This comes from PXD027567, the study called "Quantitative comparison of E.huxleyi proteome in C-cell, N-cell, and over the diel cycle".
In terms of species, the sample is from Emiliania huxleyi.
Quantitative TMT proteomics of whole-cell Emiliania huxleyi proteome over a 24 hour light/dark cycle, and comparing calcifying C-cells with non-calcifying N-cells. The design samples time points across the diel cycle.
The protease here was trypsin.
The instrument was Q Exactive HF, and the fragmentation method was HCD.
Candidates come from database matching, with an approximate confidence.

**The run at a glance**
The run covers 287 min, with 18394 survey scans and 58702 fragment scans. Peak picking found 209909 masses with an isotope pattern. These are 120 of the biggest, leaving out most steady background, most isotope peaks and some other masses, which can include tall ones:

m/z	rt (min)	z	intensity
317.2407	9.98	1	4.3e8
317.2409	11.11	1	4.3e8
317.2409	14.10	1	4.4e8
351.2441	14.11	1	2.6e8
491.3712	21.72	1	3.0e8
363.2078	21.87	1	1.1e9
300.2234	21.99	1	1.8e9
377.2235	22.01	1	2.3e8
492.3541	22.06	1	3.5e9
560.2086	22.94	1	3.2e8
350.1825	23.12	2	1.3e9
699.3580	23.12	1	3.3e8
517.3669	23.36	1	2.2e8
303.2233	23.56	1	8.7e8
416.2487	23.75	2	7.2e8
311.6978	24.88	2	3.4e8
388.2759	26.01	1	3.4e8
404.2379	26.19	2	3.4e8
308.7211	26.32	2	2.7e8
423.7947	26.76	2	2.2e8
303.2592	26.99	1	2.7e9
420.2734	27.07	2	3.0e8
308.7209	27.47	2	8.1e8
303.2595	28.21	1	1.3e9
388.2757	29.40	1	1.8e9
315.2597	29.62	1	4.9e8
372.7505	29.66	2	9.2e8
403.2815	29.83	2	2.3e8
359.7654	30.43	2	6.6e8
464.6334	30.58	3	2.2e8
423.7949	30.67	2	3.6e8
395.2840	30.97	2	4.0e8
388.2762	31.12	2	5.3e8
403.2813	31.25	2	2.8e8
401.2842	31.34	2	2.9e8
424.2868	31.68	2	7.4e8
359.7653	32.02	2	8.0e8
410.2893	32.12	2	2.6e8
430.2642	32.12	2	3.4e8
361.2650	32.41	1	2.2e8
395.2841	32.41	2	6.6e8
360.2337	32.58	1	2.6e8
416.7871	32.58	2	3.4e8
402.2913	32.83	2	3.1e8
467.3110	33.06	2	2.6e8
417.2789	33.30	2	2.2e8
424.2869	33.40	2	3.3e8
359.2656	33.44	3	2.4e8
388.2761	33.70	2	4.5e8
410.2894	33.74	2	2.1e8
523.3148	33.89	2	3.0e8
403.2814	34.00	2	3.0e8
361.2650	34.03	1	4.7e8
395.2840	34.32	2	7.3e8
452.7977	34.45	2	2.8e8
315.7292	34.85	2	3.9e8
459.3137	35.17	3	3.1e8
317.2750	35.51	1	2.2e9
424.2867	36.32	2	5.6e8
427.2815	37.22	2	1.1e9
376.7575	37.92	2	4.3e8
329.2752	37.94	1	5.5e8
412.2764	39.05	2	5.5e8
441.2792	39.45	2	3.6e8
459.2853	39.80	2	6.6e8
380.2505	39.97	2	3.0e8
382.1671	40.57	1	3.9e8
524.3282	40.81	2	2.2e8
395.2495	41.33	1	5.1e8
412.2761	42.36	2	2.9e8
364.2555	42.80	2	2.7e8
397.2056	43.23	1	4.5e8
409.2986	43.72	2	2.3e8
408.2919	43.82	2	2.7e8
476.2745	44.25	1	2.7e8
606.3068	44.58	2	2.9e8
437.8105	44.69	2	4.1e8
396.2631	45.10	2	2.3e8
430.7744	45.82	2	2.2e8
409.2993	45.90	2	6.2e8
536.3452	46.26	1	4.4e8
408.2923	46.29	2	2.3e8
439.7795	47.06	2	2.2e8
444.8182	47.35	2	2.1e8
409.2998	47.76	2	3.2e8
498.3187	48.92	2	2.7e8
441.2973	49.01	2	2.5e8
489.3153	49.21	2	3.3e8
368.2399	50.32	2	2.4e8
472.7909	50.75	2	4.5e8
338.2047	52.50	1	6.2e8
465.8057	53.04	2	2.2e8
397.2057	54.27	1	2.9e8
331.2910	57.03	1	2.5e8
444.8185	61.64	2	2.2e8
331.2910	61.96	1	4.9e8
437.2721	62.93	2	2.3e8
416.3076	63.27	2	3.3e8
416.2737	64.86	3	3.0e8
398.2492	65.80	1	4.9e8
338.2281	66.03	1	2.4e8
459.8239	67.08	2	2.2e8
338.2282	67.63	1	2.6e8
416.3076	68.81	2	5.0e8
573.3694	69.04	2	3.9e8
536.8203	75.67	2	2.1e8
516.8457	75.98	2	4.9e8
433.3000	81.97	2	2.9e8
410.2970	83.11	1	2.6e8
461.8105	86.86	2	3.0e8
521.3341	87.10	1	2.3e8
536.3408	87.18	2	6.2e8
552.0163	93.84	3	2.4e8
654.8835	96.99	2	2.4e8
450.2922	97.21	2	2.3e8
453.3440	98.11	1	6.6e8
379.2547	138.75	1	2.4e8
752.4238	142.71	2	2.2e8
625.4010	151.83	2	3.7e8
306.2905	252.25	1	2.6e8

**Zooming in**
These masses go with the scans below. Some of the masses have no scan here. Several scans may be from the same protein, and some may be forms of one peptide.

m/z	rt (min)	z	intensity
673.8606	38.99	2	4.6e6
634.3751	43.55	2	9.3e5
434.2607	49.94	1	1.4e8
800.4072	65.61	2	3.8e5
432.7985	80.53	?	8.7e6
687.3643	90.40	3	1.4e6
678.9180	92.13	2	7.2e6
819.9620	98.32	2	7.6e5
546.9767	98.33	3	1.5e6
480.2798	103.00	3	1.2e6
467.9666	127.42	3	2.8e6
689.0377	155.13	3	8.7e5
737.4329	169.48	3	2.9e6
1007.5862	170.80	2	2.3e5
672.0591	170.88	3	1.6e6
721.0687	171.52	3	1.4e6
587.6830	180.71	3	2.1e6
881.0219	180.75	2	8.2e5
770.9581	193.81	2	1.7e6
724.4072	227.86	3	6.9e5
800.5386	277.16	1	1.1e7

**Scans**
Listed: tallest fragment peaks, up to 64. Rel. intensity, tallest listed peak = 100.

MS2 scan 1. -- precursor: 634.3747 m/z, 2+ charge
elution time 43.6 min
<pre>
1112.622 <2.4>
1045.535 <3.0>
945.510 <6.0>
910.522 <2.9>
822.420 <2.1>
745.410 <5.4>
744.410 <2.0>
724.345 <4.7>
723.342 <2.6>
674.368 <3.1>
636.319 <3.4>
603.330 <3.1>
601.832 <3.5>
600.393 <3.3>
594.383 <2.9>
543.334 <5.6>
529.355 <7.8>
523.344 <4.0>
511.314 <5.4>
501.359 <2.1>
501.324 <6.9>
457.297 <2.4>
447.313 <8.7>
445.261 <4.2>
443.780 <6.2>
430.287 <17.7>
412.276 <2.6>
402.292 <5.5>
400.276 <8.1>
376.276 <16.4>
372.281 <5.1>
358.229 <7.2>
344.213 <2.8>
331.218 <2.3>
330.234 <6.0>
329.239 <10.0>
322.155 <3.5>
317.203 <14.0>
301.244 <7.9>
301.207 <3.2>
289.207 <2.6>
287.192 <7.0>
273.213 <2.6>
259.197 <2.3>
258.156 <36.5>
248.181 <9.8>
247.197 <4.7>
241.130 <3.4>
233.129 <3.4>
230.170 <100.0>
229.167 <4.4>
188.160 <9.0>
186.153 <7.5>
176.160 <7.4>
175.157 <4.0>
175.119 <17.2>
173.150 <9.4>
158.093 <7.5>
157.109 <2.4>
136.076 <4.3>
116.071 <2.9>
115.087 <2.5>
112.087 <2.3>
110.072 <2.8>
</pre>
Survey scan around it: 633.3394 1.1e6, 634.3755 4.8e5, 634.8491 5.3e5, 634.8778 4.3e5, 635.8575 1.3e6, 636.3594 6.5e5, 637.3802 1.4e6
Match: (tmt)-QSGTAAFK(tmt)
Confidence: fairly high, 90%
What each peak is:
230.170	intact tag
376.276	y1
358.229	b1
330.234	a1
745.410	b6
445.261	b2
523.344	y2
603.330	b4
674.368	b5
910.522	y7
594.383	y3

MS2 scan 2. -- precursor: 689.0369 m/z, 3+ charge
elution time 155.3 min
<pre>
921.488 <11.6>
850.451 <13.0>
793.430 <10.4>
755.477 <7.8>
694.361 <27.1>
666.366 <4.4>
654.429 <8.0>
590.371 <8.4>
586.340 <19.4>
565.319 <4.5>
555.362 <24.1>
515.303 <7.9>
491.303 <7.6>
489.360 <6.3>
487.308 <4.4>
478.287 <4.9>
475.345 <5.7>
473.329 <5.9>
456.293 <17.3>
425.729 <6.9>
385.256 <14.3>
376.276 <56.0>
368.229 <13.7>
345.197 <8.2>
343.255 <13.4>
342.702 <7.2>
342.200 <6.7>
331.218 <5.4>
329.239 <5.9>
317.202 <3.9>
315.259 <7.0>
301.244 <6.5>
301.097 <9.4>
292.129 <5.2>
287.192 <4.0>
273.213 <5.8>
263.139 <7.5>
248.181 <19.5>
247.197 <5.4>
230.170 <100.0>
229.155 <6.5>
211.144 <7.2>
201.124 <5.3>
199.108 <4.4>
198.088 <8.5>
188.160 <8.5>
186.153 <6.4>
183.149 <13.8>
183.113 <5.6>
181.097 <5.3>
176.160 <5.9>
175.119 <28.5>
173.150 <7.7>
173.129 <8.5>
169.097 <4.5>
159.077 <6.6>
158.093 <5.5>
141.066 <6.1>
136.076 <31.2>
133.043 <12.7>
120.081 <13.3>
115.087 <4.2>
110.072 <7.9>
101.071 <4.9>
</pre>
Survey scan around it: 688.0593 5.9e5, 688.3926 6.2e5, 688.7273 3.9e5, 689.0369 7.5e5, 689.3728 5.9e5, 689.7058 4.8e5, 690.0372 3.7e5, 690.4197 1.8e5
Match: (tmt)-TFSEVGAC(cam)GTATVVAPIR
Confidence: high, 99%
What each peak is:
230.170	intact tag
175.119	y1
694.361	b4
555.362	y5
456.293	y4
385.256	y3
368.229	y3-NH3
120.081	immonium F
850.451	b6
133.043	immonium C(cam)
921.488	b7
793.430	b5
654.429	y6
755.477	y7
158.093	y1-NH3
331.218	b1
478.287	b2
565.319	b3
666.366	a4

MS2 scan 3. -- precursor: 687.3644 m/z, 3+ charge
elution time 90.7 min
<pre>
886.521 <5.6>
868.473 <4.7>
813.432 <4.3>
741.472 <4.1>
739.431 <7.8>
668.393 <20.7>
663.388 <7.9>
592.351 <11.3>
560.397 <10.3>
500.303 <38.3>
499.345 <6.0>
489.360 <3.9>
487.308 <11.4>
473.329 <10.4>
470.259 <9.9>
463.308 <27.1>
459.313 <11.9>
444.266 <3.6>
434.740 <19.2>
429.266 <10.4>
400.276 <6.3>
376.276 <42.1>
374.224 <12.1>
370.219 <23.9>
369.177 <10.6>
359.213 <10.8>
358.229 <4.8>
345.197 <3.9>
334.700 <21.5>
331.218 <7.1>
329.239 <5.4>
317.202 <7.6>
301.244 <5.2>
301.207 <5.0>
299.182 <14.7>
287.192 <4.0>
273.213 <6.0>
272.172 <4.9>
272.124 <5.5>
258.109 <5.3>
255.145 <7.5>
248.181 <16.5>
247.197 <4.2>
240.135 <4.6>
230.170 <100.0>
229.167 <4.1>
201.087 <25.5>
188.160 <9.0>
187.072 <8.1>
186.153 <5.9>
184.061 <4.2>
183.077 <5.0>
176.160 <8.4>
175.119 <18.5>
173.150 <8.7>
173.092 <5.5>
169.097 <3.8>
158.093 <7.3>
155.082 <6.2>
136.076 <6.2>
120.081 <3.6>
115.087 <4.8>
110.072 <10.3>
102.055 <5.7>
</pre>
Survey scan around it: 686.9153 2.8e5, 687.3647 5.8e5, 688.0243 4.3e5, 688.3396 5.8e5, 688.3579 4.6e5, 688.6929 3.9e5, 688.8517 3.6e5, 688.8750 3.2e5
Match: (tmt)-AGAAPAAEAAGEAEAESK(tmt) at M+1
Confidence: high, 99%
What each peak is:
230.170	intact tag
376.276	y1
500.303	b4
463.308	y2
668.393	b6
592.351	y3
369.177	int PAAE
429.266	b3
663.388	y4
739.431	b7
273.213	a1
102.055	immonium E
272.124	int AAE
258.109	int AGE
301.207	b1
358.229	b2
868.473	b8
240.135	int AAP

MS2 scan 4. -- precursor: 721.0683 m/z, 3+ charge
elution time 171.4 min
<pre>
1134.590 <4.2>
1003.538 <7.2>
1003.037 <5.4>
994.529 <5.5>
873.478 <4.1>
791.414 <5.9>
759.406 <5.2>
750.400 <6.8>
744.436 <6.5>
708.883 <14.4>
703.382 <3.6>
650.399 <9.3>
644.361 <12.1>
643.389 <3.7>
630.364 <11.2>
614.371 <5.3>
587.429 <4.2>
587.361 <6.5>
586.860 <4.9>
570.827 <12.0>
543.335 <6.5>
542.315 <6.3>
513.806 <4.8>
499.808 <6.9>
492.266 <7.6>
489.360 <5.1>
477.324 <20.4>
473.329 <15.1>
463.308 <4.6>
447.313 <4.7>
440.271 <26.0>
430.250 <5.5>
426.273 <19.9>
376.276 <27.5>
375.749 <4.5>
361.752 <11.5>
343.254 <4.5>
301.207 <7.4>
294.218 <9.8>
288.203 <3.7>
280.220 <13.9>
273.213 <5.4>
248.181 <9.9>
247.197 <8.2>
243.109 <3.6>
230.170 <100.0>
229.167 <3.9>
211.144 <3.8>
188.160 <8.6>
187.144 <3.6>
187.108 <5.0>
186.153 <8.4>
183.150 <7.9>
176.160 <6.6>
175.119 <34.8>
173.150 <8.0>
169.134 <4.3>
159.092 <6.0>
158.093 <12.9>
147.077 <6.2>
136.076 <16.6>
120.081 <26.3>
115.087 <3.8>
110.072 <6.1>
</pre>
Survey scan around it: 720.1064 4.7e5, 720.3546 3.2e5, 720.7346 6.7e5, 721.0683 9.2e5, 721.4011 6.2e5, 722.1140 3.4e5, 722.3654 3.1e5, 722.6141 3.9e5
Match: (tmt)-K(tmt)YEFGGFETLNQLR at M+1
Confidence: high, 99%
What each peak is:
230.170	intact tag
175.119	y1
120.081	immonium F
440.271	b3^2+
136.076	immonium Y
708.883	b8^2+
158.093	y1-NH3
644.361	b7^2+
570.827	b6^2+
294.218	b1^2+
750.400	b9-H2O^2+
744.436	y6
542.315	b5^2+
759.406	b9^2+
513.806	b4^2+
375.749	b2^2+
1134.590	y10
587.429	b1
873.478	y7
288.203	y2
643.389	y5

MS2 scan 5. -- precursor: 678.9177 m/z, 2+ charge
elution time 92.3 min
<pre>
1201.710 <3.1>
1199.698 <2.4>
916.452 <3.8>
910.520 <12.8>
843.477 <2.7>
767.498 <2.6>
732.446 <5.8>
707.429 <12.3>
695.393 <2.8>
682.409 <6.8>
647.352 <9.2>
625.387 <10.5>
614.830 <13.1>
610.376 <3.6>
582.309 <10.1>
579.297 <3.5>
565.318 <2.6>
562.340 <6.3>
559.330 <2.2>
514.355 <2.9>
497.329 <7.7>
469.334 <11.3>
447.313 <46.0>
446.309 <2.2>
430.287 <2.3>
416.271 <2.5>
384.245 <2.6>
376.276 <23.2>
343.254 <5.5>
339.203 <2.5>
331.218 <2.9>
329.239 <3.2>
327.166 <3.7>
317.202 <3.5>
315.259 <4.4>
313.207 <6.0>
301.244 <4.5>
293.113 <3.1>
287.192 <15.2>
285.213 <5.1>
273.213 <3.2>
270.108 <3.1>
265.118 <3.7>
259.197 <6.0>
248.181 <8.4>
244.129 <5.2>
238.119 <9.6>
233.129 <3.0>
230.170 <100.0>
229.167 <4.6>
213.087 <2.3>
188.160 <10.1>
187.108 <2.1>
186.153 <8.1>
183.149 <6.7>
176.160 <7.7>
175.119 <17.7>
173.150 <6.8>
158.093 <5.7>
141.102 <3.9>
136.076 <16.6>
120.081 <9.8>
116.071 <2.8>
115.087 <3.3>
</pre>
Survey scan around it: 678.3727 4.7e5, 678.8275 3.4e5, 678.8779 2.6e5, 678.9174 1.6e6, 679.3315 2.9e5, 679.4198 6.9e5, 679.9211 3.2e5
Match: (tmt)-GPIQGIDAK(tmt)
Confidence: high, 99%
What each peak is:
230.170	intact tag
447.313	y2
376.276	y1
287.192	b1
910.520	b7
469.334	a3
625.387	b4
497.329	b3
682.409	b5
562.340	y3
259.197	a1
732.446	y5
843.477	y6-NH3
384.245	b2
339.203	int PIQ
430.287	y2-NH3

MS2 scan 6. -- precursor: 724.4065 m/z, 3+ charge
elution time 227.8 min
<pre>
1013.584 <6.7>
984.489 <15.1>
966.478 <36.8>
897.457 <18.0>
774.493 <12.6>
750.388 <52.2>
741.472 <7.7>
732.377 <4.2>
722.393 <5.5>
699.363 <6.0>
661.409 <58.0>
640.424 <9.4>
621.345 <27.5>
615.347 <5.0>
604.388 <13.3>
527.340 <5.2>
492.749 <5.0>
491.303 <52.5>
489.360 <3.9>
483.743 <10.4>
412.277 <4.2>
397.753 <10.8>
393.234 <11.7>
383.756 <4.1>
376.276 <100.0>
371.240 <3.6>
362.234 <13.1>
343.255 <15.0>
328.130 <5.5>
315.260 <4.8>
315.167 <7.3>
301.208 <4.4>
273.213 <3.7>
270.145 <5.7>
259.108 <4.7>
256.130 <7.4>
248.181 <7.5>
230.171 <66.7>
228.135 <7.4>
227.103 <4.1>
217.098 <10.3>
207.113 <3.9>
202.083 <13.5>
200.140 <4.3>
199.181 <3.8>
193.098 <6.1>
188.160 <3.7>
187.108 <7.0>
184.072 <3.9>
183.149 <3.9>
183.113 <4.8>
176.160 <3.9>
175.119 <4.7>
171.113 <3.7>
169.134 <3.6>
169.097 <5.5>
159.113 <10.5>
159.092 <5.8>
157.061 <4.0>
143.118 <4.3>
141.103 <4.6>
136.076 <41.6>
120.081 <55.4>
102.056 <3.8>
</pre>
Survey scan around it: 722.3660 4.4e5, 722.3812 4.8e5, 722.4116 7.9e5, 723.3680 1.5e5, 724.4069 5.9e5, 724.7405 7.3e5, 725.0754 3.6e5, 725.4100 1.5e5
Match: (tmt)-YVEEFSVSNLLGIDK(tmt)
Confidence: high, 99%
What each peak is:
376.276	y1
230.171	intact tag
661.409	y4
120.081	immonium F
491.303	y2
750.388	b4
136.076	immonium Y
966.478	b6-H2O
621.345	b3
897.457	b5
984.489	b6
202.083	int SN
604.388	y3
774.493	y5
393.234	b1
159.113	int SV-CO
228.135	int NL
315.167	int SNL
187.108	int SV
722.393	a4
169.097	int SV-H2O
143.118	int LG-CO
200.140	int NL-CO
732.377	b4-H2O
184.072	int SN-H2O
102.056	immonium E
171.113	int LG

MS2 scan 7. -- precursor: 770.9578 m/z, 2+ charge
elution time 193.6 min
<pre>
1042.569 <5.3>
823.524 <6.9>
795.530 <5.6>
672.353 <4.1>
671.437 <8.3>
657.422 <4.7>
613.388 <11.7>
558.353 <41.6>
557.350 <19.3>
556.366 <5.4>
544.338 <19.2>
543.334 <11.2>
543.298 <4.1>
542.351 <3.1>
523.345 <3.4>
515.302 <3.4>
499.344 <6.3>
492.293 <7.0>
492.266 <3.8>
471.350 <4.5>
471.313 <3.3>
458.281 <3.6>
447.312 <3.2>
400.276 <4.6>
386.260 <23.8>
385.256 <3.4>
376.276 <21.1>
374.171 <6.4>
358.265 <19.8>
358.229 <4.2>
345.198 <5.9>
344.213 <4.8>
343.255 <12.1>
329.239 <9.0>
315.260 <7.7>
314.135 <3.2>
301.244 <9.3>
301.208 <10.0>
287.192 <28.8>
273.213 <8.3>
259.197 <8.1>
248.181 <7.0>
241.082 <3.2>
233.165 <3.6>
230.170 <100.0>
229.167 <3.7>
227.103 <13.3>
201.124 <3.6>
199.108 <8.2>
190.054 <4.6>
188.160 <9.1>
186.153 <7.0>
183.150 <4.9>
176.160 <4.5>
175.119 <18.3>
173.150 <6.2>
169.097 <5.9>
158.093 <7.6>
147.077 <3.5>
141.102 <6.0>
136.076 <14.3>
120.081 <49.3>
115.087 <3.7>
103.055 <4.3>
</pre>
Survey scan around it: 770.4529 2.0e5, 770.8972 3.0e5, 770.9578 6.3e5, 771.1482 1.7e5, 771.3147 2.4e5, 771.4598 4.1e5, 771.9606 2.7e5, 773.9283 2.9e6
Match: (tmt)-GVIGGPLPEFLGR
Confidence: high, 99%
What each peak is:
230.170	intact tag
120.081	immonium F
287.192	b1
386.260	b2
358.265	a2
175.119	y1
613.388	b5
259.197	a1
158.093	y1-NH3
492.293	y4
823.524	b7
374.171	int PEF
499.344	b3
795.530	a7
556.366	b4
1042.569	y10
471.350	a3

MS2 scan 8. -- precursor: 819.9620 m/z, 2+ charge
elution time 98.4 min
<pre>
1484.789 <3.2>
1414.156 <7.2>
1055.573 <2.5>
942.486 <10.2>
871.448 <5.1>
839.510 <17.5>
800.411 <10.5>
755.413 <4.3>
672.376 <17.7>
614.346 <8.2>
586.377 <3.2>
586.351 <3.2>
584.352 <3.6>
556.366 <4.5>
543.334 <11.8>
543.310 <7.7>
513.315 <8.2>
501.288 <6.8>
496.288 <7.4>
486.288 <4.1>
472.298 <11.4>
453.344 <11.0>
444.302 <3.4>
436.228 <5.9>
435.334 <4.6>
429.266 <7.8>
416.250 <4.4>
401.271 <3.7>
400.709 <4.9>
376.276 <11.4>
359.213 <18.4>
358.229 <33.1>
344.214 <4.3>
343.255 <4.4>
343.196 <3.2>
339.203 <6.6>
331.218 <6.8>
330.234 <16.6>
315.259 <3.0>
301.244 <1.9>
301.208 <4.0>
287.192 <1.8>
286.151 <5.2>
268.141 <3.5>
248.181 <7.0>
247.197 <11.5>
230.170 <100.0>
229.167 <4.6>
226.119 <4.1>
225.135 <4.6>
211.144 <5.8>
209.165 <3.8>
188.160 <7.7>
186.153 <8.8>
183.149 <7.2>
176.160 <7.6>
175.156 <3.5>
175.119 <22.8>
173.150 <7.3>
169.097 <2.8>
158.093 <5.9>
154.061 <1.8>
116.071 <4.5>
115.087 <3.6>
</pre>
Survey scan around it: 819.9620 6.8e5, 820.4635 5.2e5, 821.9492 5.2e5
Match: (tmt)-QAGGAADAALAPLQR
Confidence: high, 99%
What each peak is:
230.170	intact tag
358.229	b1
175.119	y1
839.510	y8
330.234	a1
800.411	b7
942.486	b9
614.346	b5
513.315	y4
429.266	b2
543.310	b4
496.288	y4-NH3
339.203	int PLQ
158.093	y1-NH3
286.151	y2-NH3
871.448	b8
486.288	b3
401.271	a2
584.352	y5
586.351	a5
1055.573	b10

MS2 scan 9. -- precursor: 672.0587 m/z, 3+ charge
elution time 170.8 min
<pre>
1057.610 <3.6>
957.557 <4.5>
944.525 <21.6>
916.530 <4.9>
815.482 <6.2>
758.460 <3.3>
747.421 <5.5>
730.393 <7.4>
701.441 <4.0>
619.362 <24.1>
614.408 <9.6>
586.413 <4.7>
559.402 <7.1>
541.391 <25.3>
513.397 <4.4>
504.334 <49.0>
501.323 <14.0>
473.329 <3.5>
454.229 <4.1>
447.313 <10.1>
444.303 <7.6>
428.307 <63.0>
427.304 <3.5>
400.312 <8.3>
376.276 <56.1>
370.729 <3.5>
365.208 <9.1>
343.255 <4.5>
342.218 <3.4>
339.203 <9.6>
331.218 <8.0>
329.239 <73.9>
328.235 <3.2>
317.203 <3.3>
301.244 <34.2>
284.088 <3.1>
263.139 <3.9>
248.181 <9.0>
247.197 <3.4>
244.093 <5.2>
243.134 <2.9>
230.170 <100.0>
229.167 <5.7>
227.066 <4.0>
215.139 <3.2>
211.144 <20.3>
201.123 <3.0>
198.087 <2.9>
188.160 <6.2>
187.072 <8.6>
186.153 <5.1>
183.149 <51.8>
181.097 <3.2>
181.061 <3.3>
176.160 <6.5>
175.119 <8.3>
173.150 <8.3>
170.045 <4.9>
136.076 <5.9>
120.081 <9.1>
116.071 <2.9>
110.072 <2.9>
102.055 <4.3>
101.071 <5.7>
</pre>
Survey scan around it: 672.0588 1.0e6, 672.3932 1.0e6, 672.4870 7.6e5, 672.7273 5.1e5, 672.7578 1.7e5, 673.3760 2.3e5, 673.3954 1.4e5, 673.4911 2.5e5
Match: (tmt)-TLGLSGGELPLQDGAK(tmt)
Confidence: high, 99%
What each peak is:
230.170	intact tag
376.276	y1
504.334	y3
619.362	y4
944.525	b8
501.323	b3
447.313	y2
614.408	b4
339.203	int PLQ
365.208	y5-H2O^2+
331.218	b1
444.303	b2
730.393	y5-NH3
815.482	b7
101.071	immonium Q
747.421	y5
244.093	int GGE
916.530	a8
586.413	a4
957.557	y7
102.055	immonium E
454.229	int PLQD
701.441	b5
1057.610	b9
473.329	a3
758.460	b6

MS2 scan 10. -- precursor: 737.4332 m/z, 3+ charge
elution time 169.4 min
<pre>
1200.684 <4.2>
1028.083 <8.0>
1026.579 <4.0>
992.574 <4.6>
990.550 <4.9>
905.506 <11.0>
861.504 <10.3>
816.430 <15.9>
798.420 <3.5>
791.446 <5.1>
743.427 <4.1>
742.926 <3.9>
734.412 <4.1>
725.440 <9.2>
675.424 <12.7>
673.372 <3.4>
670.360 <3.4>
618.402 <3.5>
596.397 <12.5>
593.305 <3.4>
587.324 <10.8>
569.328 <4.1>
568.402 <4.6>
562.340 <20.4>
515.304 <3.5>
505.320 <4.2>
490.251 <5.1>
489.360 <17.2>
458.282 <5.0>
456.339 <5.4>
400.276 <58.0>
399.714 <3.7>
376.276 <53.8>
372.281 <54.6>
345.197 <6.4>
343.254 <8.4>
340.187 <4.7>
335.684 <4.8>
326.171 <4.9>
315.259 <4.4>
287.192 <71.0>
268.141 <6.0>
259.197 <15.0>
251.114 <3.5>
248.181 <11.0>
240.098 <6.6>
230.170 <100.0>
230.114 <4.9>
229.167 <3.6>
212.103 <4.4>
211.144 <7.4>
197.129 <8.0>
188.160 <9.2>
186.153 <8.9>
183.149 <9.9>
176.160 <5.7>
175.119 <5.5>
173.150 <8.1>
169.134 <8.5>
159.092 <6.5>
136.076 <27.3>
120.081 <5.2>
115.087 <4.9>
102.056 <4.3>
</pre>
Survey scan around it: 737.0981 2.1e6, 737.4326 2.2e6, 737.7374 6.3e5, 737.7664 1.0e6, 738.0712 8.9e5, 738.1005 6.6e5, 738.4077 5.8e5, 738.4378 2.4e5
Match: (tmt)-GIPVEQRPLEWGELK(tmt) at M+1
Confidence: high, 99%
What each peak is:
230.170	intact tag
287.192	b1
400.276	b2
372.281	a2
376.276	y1
489.360	y2
259.197	a1
675.424	y4
596.397	b4
905.506	y13^2+
861.504	y5
183.149	int IP-CO
725.440	b5
169.134	int PV-CO
197.129	int PV
211.144	int IP
159.092	immonium W
990.550	y6
326.171	int PVE
340.187	int PLE
568.402	a4
992.574	b7-NH3
102.056	immonium E
1200.684	y8
734.412	y10-NH3^2+
743.427	y10^2+ iso1
742.926	y10^2+
618.402	y3

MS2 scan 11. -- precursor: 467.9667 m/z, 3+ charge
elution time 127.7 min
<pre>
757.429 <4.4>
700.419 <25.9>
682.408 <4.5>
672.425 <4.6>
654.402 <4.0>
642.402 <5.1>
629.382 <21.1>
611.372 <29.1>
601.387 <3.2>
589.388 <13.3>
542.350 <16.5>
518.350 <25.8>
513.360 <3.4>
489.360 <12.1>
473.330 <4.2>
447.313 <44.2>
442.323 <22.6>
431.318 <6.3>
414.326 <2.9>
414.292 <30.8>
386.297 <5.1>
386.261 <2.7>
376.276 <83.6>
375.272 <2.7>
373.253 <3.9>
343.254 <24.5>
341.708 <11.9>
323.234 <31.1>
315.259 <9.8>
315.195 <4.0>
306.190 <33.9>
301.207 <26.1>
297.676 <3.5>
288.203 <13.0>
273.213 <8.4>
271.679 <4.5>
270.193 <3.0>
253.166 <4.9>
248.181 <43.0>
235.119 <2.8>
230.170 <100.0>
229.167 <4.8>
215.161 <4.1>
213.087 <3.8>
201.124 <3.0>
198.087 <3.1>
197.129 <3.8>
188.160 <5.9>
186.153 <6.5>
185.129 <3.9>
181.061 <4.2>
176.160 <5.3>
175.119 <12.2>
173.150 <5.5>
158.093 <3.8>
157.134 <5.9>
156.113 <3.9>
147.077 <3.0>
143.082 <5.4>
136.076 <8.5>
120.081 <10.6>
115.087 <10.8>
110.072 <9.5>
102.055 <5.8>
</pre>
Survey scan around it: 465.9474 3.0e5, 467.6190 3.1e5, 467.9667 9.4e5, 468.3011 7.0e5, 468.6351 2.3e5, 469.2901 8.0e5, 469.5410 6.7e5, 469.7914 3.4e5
Match: (tmt)-ALQSALAAAK(tmt)
Confidence: high, 99%
What each peak is:
230.170	intact tag
376.276	y1
447.313	y2
414.292	b2
611.372	b4-H2O
301.207	b1
700.419	b5
518.350	y3
629.382	b4
542.350	b3
589.388	y4
273.213	a1
386.297	a2
672.425	a5
682.408	b5-H2O
601.387	a4

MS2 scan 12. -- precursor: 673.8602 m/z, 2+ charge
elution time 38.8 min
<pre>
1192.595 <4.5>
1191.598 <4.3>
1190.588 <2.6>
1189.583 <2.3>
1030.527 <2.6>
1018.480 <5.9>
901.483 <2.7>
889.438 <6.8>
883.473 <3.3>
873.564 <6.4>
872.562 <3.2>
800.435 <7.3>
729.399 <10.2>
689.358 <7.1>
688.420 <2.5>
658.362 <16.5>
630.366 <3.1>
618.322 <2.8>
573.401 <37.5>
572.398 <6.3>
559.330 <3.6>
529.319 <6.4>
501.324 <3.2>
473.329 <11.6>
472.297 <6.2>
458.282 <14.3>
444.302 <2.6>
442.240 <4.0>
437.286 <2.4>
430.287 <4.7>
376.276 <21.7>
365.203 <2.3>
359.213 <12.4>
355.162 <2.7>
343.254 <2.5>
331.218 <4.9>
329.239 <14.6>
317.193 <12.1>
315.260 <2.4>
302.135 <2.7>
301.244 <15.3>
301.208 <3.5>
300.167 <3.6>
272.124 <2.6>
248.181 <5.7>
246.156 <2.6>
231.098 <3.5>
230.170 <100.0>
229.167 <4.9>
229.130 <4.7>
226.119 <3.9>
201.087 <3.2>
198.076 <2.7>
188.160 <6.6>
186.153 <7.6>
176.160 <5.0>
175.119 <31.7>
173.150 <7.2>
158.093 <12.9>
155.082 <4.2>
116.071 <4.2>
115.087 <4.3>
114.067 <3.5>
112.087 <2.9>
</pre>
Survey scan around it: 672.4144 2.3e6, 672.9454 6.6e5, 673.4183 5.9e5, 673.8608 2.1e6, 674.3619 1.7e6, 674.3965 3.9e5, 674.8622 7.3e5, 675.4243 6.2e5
Match: (tmt)-VEAEAATEAAR
Confidence: high, 99%
What each peak is:
230.170	intact tag
175.119	y1
658.362	b4
301.244	a1
329.239	b1
458.282	b2
158.093	y1-NH3
317.193	y3
729.399	b5
800.435	b6
689.358	y7
889.438	y9
529.319	b3
1018.480	y10
229.130	y2-NH3
430.287	a2
300.167	y3-NH3
883.473	b7-H2O
501.324	a3
630.366	a4
112.087	immonium R-NH3
618.322	y6
901.483	b7
302.135	int ATE
246.156	y2
1030.527	b8
272.124	int AEA

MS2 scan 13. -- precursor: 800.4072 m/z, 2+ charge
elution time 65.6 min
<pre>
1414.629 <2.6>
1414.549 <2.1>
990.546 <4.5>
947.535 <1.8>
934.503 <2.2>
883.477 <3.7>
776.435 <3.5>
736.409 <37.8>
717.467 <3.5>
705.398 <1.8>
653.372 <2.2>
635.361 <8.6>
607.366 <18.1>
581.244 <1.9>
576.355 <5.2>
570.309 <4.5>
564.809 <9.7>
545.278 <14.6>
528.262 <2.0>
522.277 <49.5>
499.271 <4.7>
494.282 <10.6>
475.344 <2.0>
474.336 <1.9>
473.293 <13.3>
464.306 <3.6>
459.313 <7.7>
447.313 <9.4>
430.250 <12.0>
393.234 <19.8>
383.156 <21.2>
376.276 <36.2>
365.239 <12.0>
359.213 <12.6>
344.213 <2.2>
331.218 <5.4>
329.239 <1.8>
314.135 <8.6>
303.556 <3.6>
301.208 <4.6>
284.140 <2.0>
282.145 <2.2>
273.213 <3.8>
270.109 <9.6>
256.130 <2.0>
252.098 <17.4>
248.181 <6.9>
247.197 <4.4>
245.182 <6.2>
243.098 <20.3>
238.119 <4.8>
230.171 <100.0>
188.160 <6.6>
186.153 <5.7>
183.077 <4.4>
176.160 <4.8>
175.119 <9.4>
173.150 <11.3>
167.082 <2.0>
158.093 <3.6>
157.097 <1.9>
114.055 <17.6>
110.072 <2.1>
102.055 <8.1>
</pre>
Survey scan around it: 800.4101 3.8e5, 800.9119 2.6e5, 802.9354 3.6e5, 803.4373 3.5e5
Match: (ac)-AEASAPPSAAEEAK(tmt)
Confidence: fairly high, 95%
What each peak is:
230.171	intact tag
376.276	y1
383.156	b4-H2O
243.098	b2
114.055	b1
564.809	y9^2+
447.313	y2
314.135	b3
102.055	immonium E
576.355	y3
238.119	int SAP-H2O
776.435	y5
282.145	int PPS
934.503	y7
256.130	int SAP
705.398	y4

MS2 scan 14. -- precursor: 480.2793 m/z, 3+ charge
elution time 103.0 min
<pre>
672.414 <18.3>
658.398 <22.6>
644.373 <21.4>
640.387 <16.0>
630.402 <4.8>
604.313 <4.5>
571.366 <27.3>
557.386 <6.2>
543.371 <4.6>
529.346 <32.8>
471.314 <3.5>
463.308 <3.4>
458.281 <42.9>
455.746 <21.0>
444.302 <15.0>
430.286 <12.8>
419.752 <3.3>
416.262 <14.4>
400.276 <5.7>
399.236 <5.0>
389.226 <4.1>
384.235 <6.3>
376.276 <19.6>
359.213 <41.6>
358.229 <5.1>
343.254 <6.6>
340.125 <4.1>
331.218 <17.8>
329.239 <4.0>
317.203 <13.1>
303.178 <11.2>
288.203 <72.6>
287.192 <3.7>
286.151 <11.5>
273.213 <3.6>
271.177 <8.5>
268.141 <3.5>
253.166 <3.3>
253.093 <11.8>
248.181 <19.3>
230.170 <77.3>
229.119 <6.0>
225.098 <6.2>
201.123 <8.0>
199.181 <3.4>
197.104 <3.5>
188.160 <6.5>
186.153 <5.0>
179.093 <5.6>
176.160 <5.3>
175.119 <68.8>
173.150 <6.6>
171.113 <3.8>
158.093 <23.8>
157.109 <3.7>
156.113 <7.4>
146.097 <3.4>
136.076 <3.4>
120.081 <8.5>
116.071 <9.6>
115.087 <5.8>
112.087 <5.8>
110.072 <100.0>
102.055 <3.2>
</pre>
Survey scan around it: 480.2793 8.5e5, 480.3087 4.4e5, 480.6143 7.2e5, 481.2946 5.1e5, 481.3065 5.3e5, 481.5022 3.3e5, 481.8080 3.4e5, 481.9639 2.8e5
Match: (tmt)-EVLSHDLLGAR
Confidence: high, 99%
What each peak is:
110.072	immonium H
230.170	intact tag
175.119	y1
458.281	b2
359.213	b1
529.346	y5
571.366	b3
158.093	y1-NH3
658.398	b4
644.373	y6
455.746	b6^2+
331.218	a1
640.387	b4-H2O
416.262	y4
430.286	a2
253.093	int HD
286.151	y3-NH3
303.178	y3
201.123	int LS
225.098	int SH
229.119	int DL
112.087	immonium R-NH3
399.236	y4-NH3
630.402	a4
543.371	a3
389.226	b5-H2O^2+
340.125	int SHD
171.113	int LG
157.109	y1-H2O
197.104	int SH-CO
102.055	immonium E

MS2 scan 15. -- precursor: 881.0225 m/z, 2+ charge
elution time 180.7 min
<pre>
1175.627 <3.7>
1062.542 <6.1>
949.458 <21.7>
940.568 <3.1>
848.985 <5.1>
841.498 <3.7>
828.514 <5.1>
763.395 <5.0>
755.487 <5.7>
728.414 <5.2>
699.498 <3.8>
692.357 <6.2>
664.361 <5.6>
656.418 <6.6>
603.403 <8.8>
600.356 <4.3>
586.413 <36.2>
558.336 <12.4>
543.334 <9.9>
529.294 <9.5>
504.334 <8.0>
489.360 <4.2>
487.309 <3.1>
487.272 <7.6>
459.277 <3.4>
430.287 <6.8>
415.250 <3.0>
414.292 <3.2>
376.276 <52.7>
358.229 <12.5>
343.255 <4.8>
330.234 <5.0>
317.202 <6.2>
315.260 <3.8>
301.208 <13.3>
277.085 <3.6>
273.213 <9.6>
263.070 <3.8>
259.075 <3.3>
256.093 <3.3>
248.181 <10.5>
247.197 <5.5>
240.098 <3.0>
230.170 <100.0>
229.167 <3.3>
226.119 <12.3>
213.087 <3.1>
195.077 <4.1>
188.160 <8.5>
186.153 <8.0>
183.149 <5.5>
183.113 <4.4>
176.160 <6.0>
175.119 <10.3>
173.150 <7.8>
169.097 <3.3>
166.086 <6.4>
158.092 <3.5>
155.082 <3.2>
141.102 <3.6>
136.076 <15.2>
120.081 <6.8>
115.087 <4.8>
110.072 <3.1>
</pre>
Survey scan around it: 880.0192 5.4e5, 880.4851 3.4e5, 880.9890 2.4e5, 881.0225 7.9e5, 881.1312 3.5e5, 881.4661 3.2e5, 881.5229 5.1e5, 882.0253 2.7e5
Match: (tmt)-AGGNYAADLLPLK(tmt)
Confidence: high, 99%
What each peak is:
230.170	intact tag
376.276	y1
586.413	y3
949.458	b8
136.076	immonium Y
301.208	b1
358.229	b2
273.213	a1
529.294	b4
692.357	b5
1062.542	b9
664.361	a5
763.395	b6
330.234	a2
489.360	y2
699.498	y4
1175.627	b10
415.250	b3
Likely co-fragmented peptide: (tmt)-ALELVM(ox)DGYVM(ox)EAEPQVQK(tmt), 3+, precursor 880.80. Ions: b2 414.292, y2 504.334, b3 543.334, y3 603.403, b4 656.418, b5 755.487, y5 828.514

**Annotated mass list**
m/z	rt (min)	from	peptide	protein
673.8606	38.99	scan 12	(tmt)-VEAEAATEAAR	a variant or close relative of EF-hand domain-containing protein (R1BQV6)
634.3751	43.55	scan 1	(tmt)-QSGTAAFK(tmt)	Uncharacterized protein (R1DVW2)
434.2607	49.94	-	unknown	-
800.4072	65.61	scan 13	(ac)-AEASAPPSAAEEAK(tmt)	Uncharacterized protein (R1DVW2)
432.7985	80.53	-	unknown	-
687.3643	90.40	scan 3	(tmt)-AGAAPAAEAAGEAEAESK(tmt) at M+1	EF-hand domain-containing protein (R1BQV6)
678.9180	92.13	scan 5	(tmt)-GPIQGIDAK(tmt)	Branched-chain-amino-acid transaminase (A0A7S3T9N7)
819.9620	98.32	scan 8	(tmt)-QAGGAADAALAPLQR	EF-hand domain-containing protein (R1BQV6)
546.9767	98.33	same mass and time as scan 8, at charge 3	(tmt)-QAGGAADAALAPLQR	EF-hand domain-containing protein (R1BQV6)
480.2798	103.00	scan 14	(tmt)-EVLSHDLLGAR	EF-hand domain-containing protein (R1BQV6)
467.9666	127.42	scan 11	(tmt)-ALQSALAAAK(tmt)	EF-hand domain-containing protein (R1BQV6)
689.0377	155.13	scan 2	(tmt)-TFSEVGAC(cam)GTATVVAPIR	Branched-chain-amino-acid transaminase (A0A7S3T9N7)
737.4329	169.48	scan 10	(tmt)-GIPVEQRPLEWGELK(tmt) at M+1	Branched-chain-amino-acid transaminase (A0A7S3T9N7)
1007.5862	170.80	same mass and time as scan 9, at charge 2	(tmt)-TLGLSGGELPLQDGAK(tmt)	EF-hand domain-containing protein (R1BQV6)
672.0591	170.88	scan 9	(tmt)-TLGLSGGELPLQDGAK(tmt)	EF-hand domain-containing protein (R1BQV6)
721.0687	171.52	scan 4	(tmt)-K(tmt)YEFGGFETLNQLR at M+1	Branched-chain-amino-acid transaminase (A0A7S3T9N7)
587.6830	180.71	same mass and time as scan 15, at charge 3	(tmt)-AGGNYAADLLPLK(tmt)	Branched-chain-amino-acid transaminase (A0A7S3T9N7)
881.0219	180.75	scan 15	(tmt)-AGGNYAADLLPLK(tmt)	Branched-chain-amino-acid transaminase (A0A7S3T9N7)
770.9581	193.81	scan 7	(tmt)-GVIGGPLPEFLGR	EF-hand domain-containing protein (R1BQV6)
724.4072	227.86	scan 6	(tmt)-YVEEFSVSNLLGIDK(tmt)	Branched-chain-amino-acid transaminase (A0A7S3T9N7)
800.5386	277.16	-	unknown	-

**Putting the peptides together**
- Scans 1 and 13: 2 peptides of Uncharacterized protein (EMIHUDRAFT_243626, R1DVW2). These scans cover residues 2-23 of its 117 residues.
- Scans 2, 4, 5, 6, 10 and 15: 6 peptides of Branched-chain-amino-acid transaminase (EHUX00137_LOCUS34647, A0A7S3T9N7). These scans cover residues 229-237, 255-267, 287-301, 330-362 and 370-383 of its 406 residues.
- Scans 3, 7, 8, 9, 11, 12 and 14: 7 peptides of EF-hand domain-containing protein (EMIHUDRAFT_464891, R1BQV6) or of its close relatives.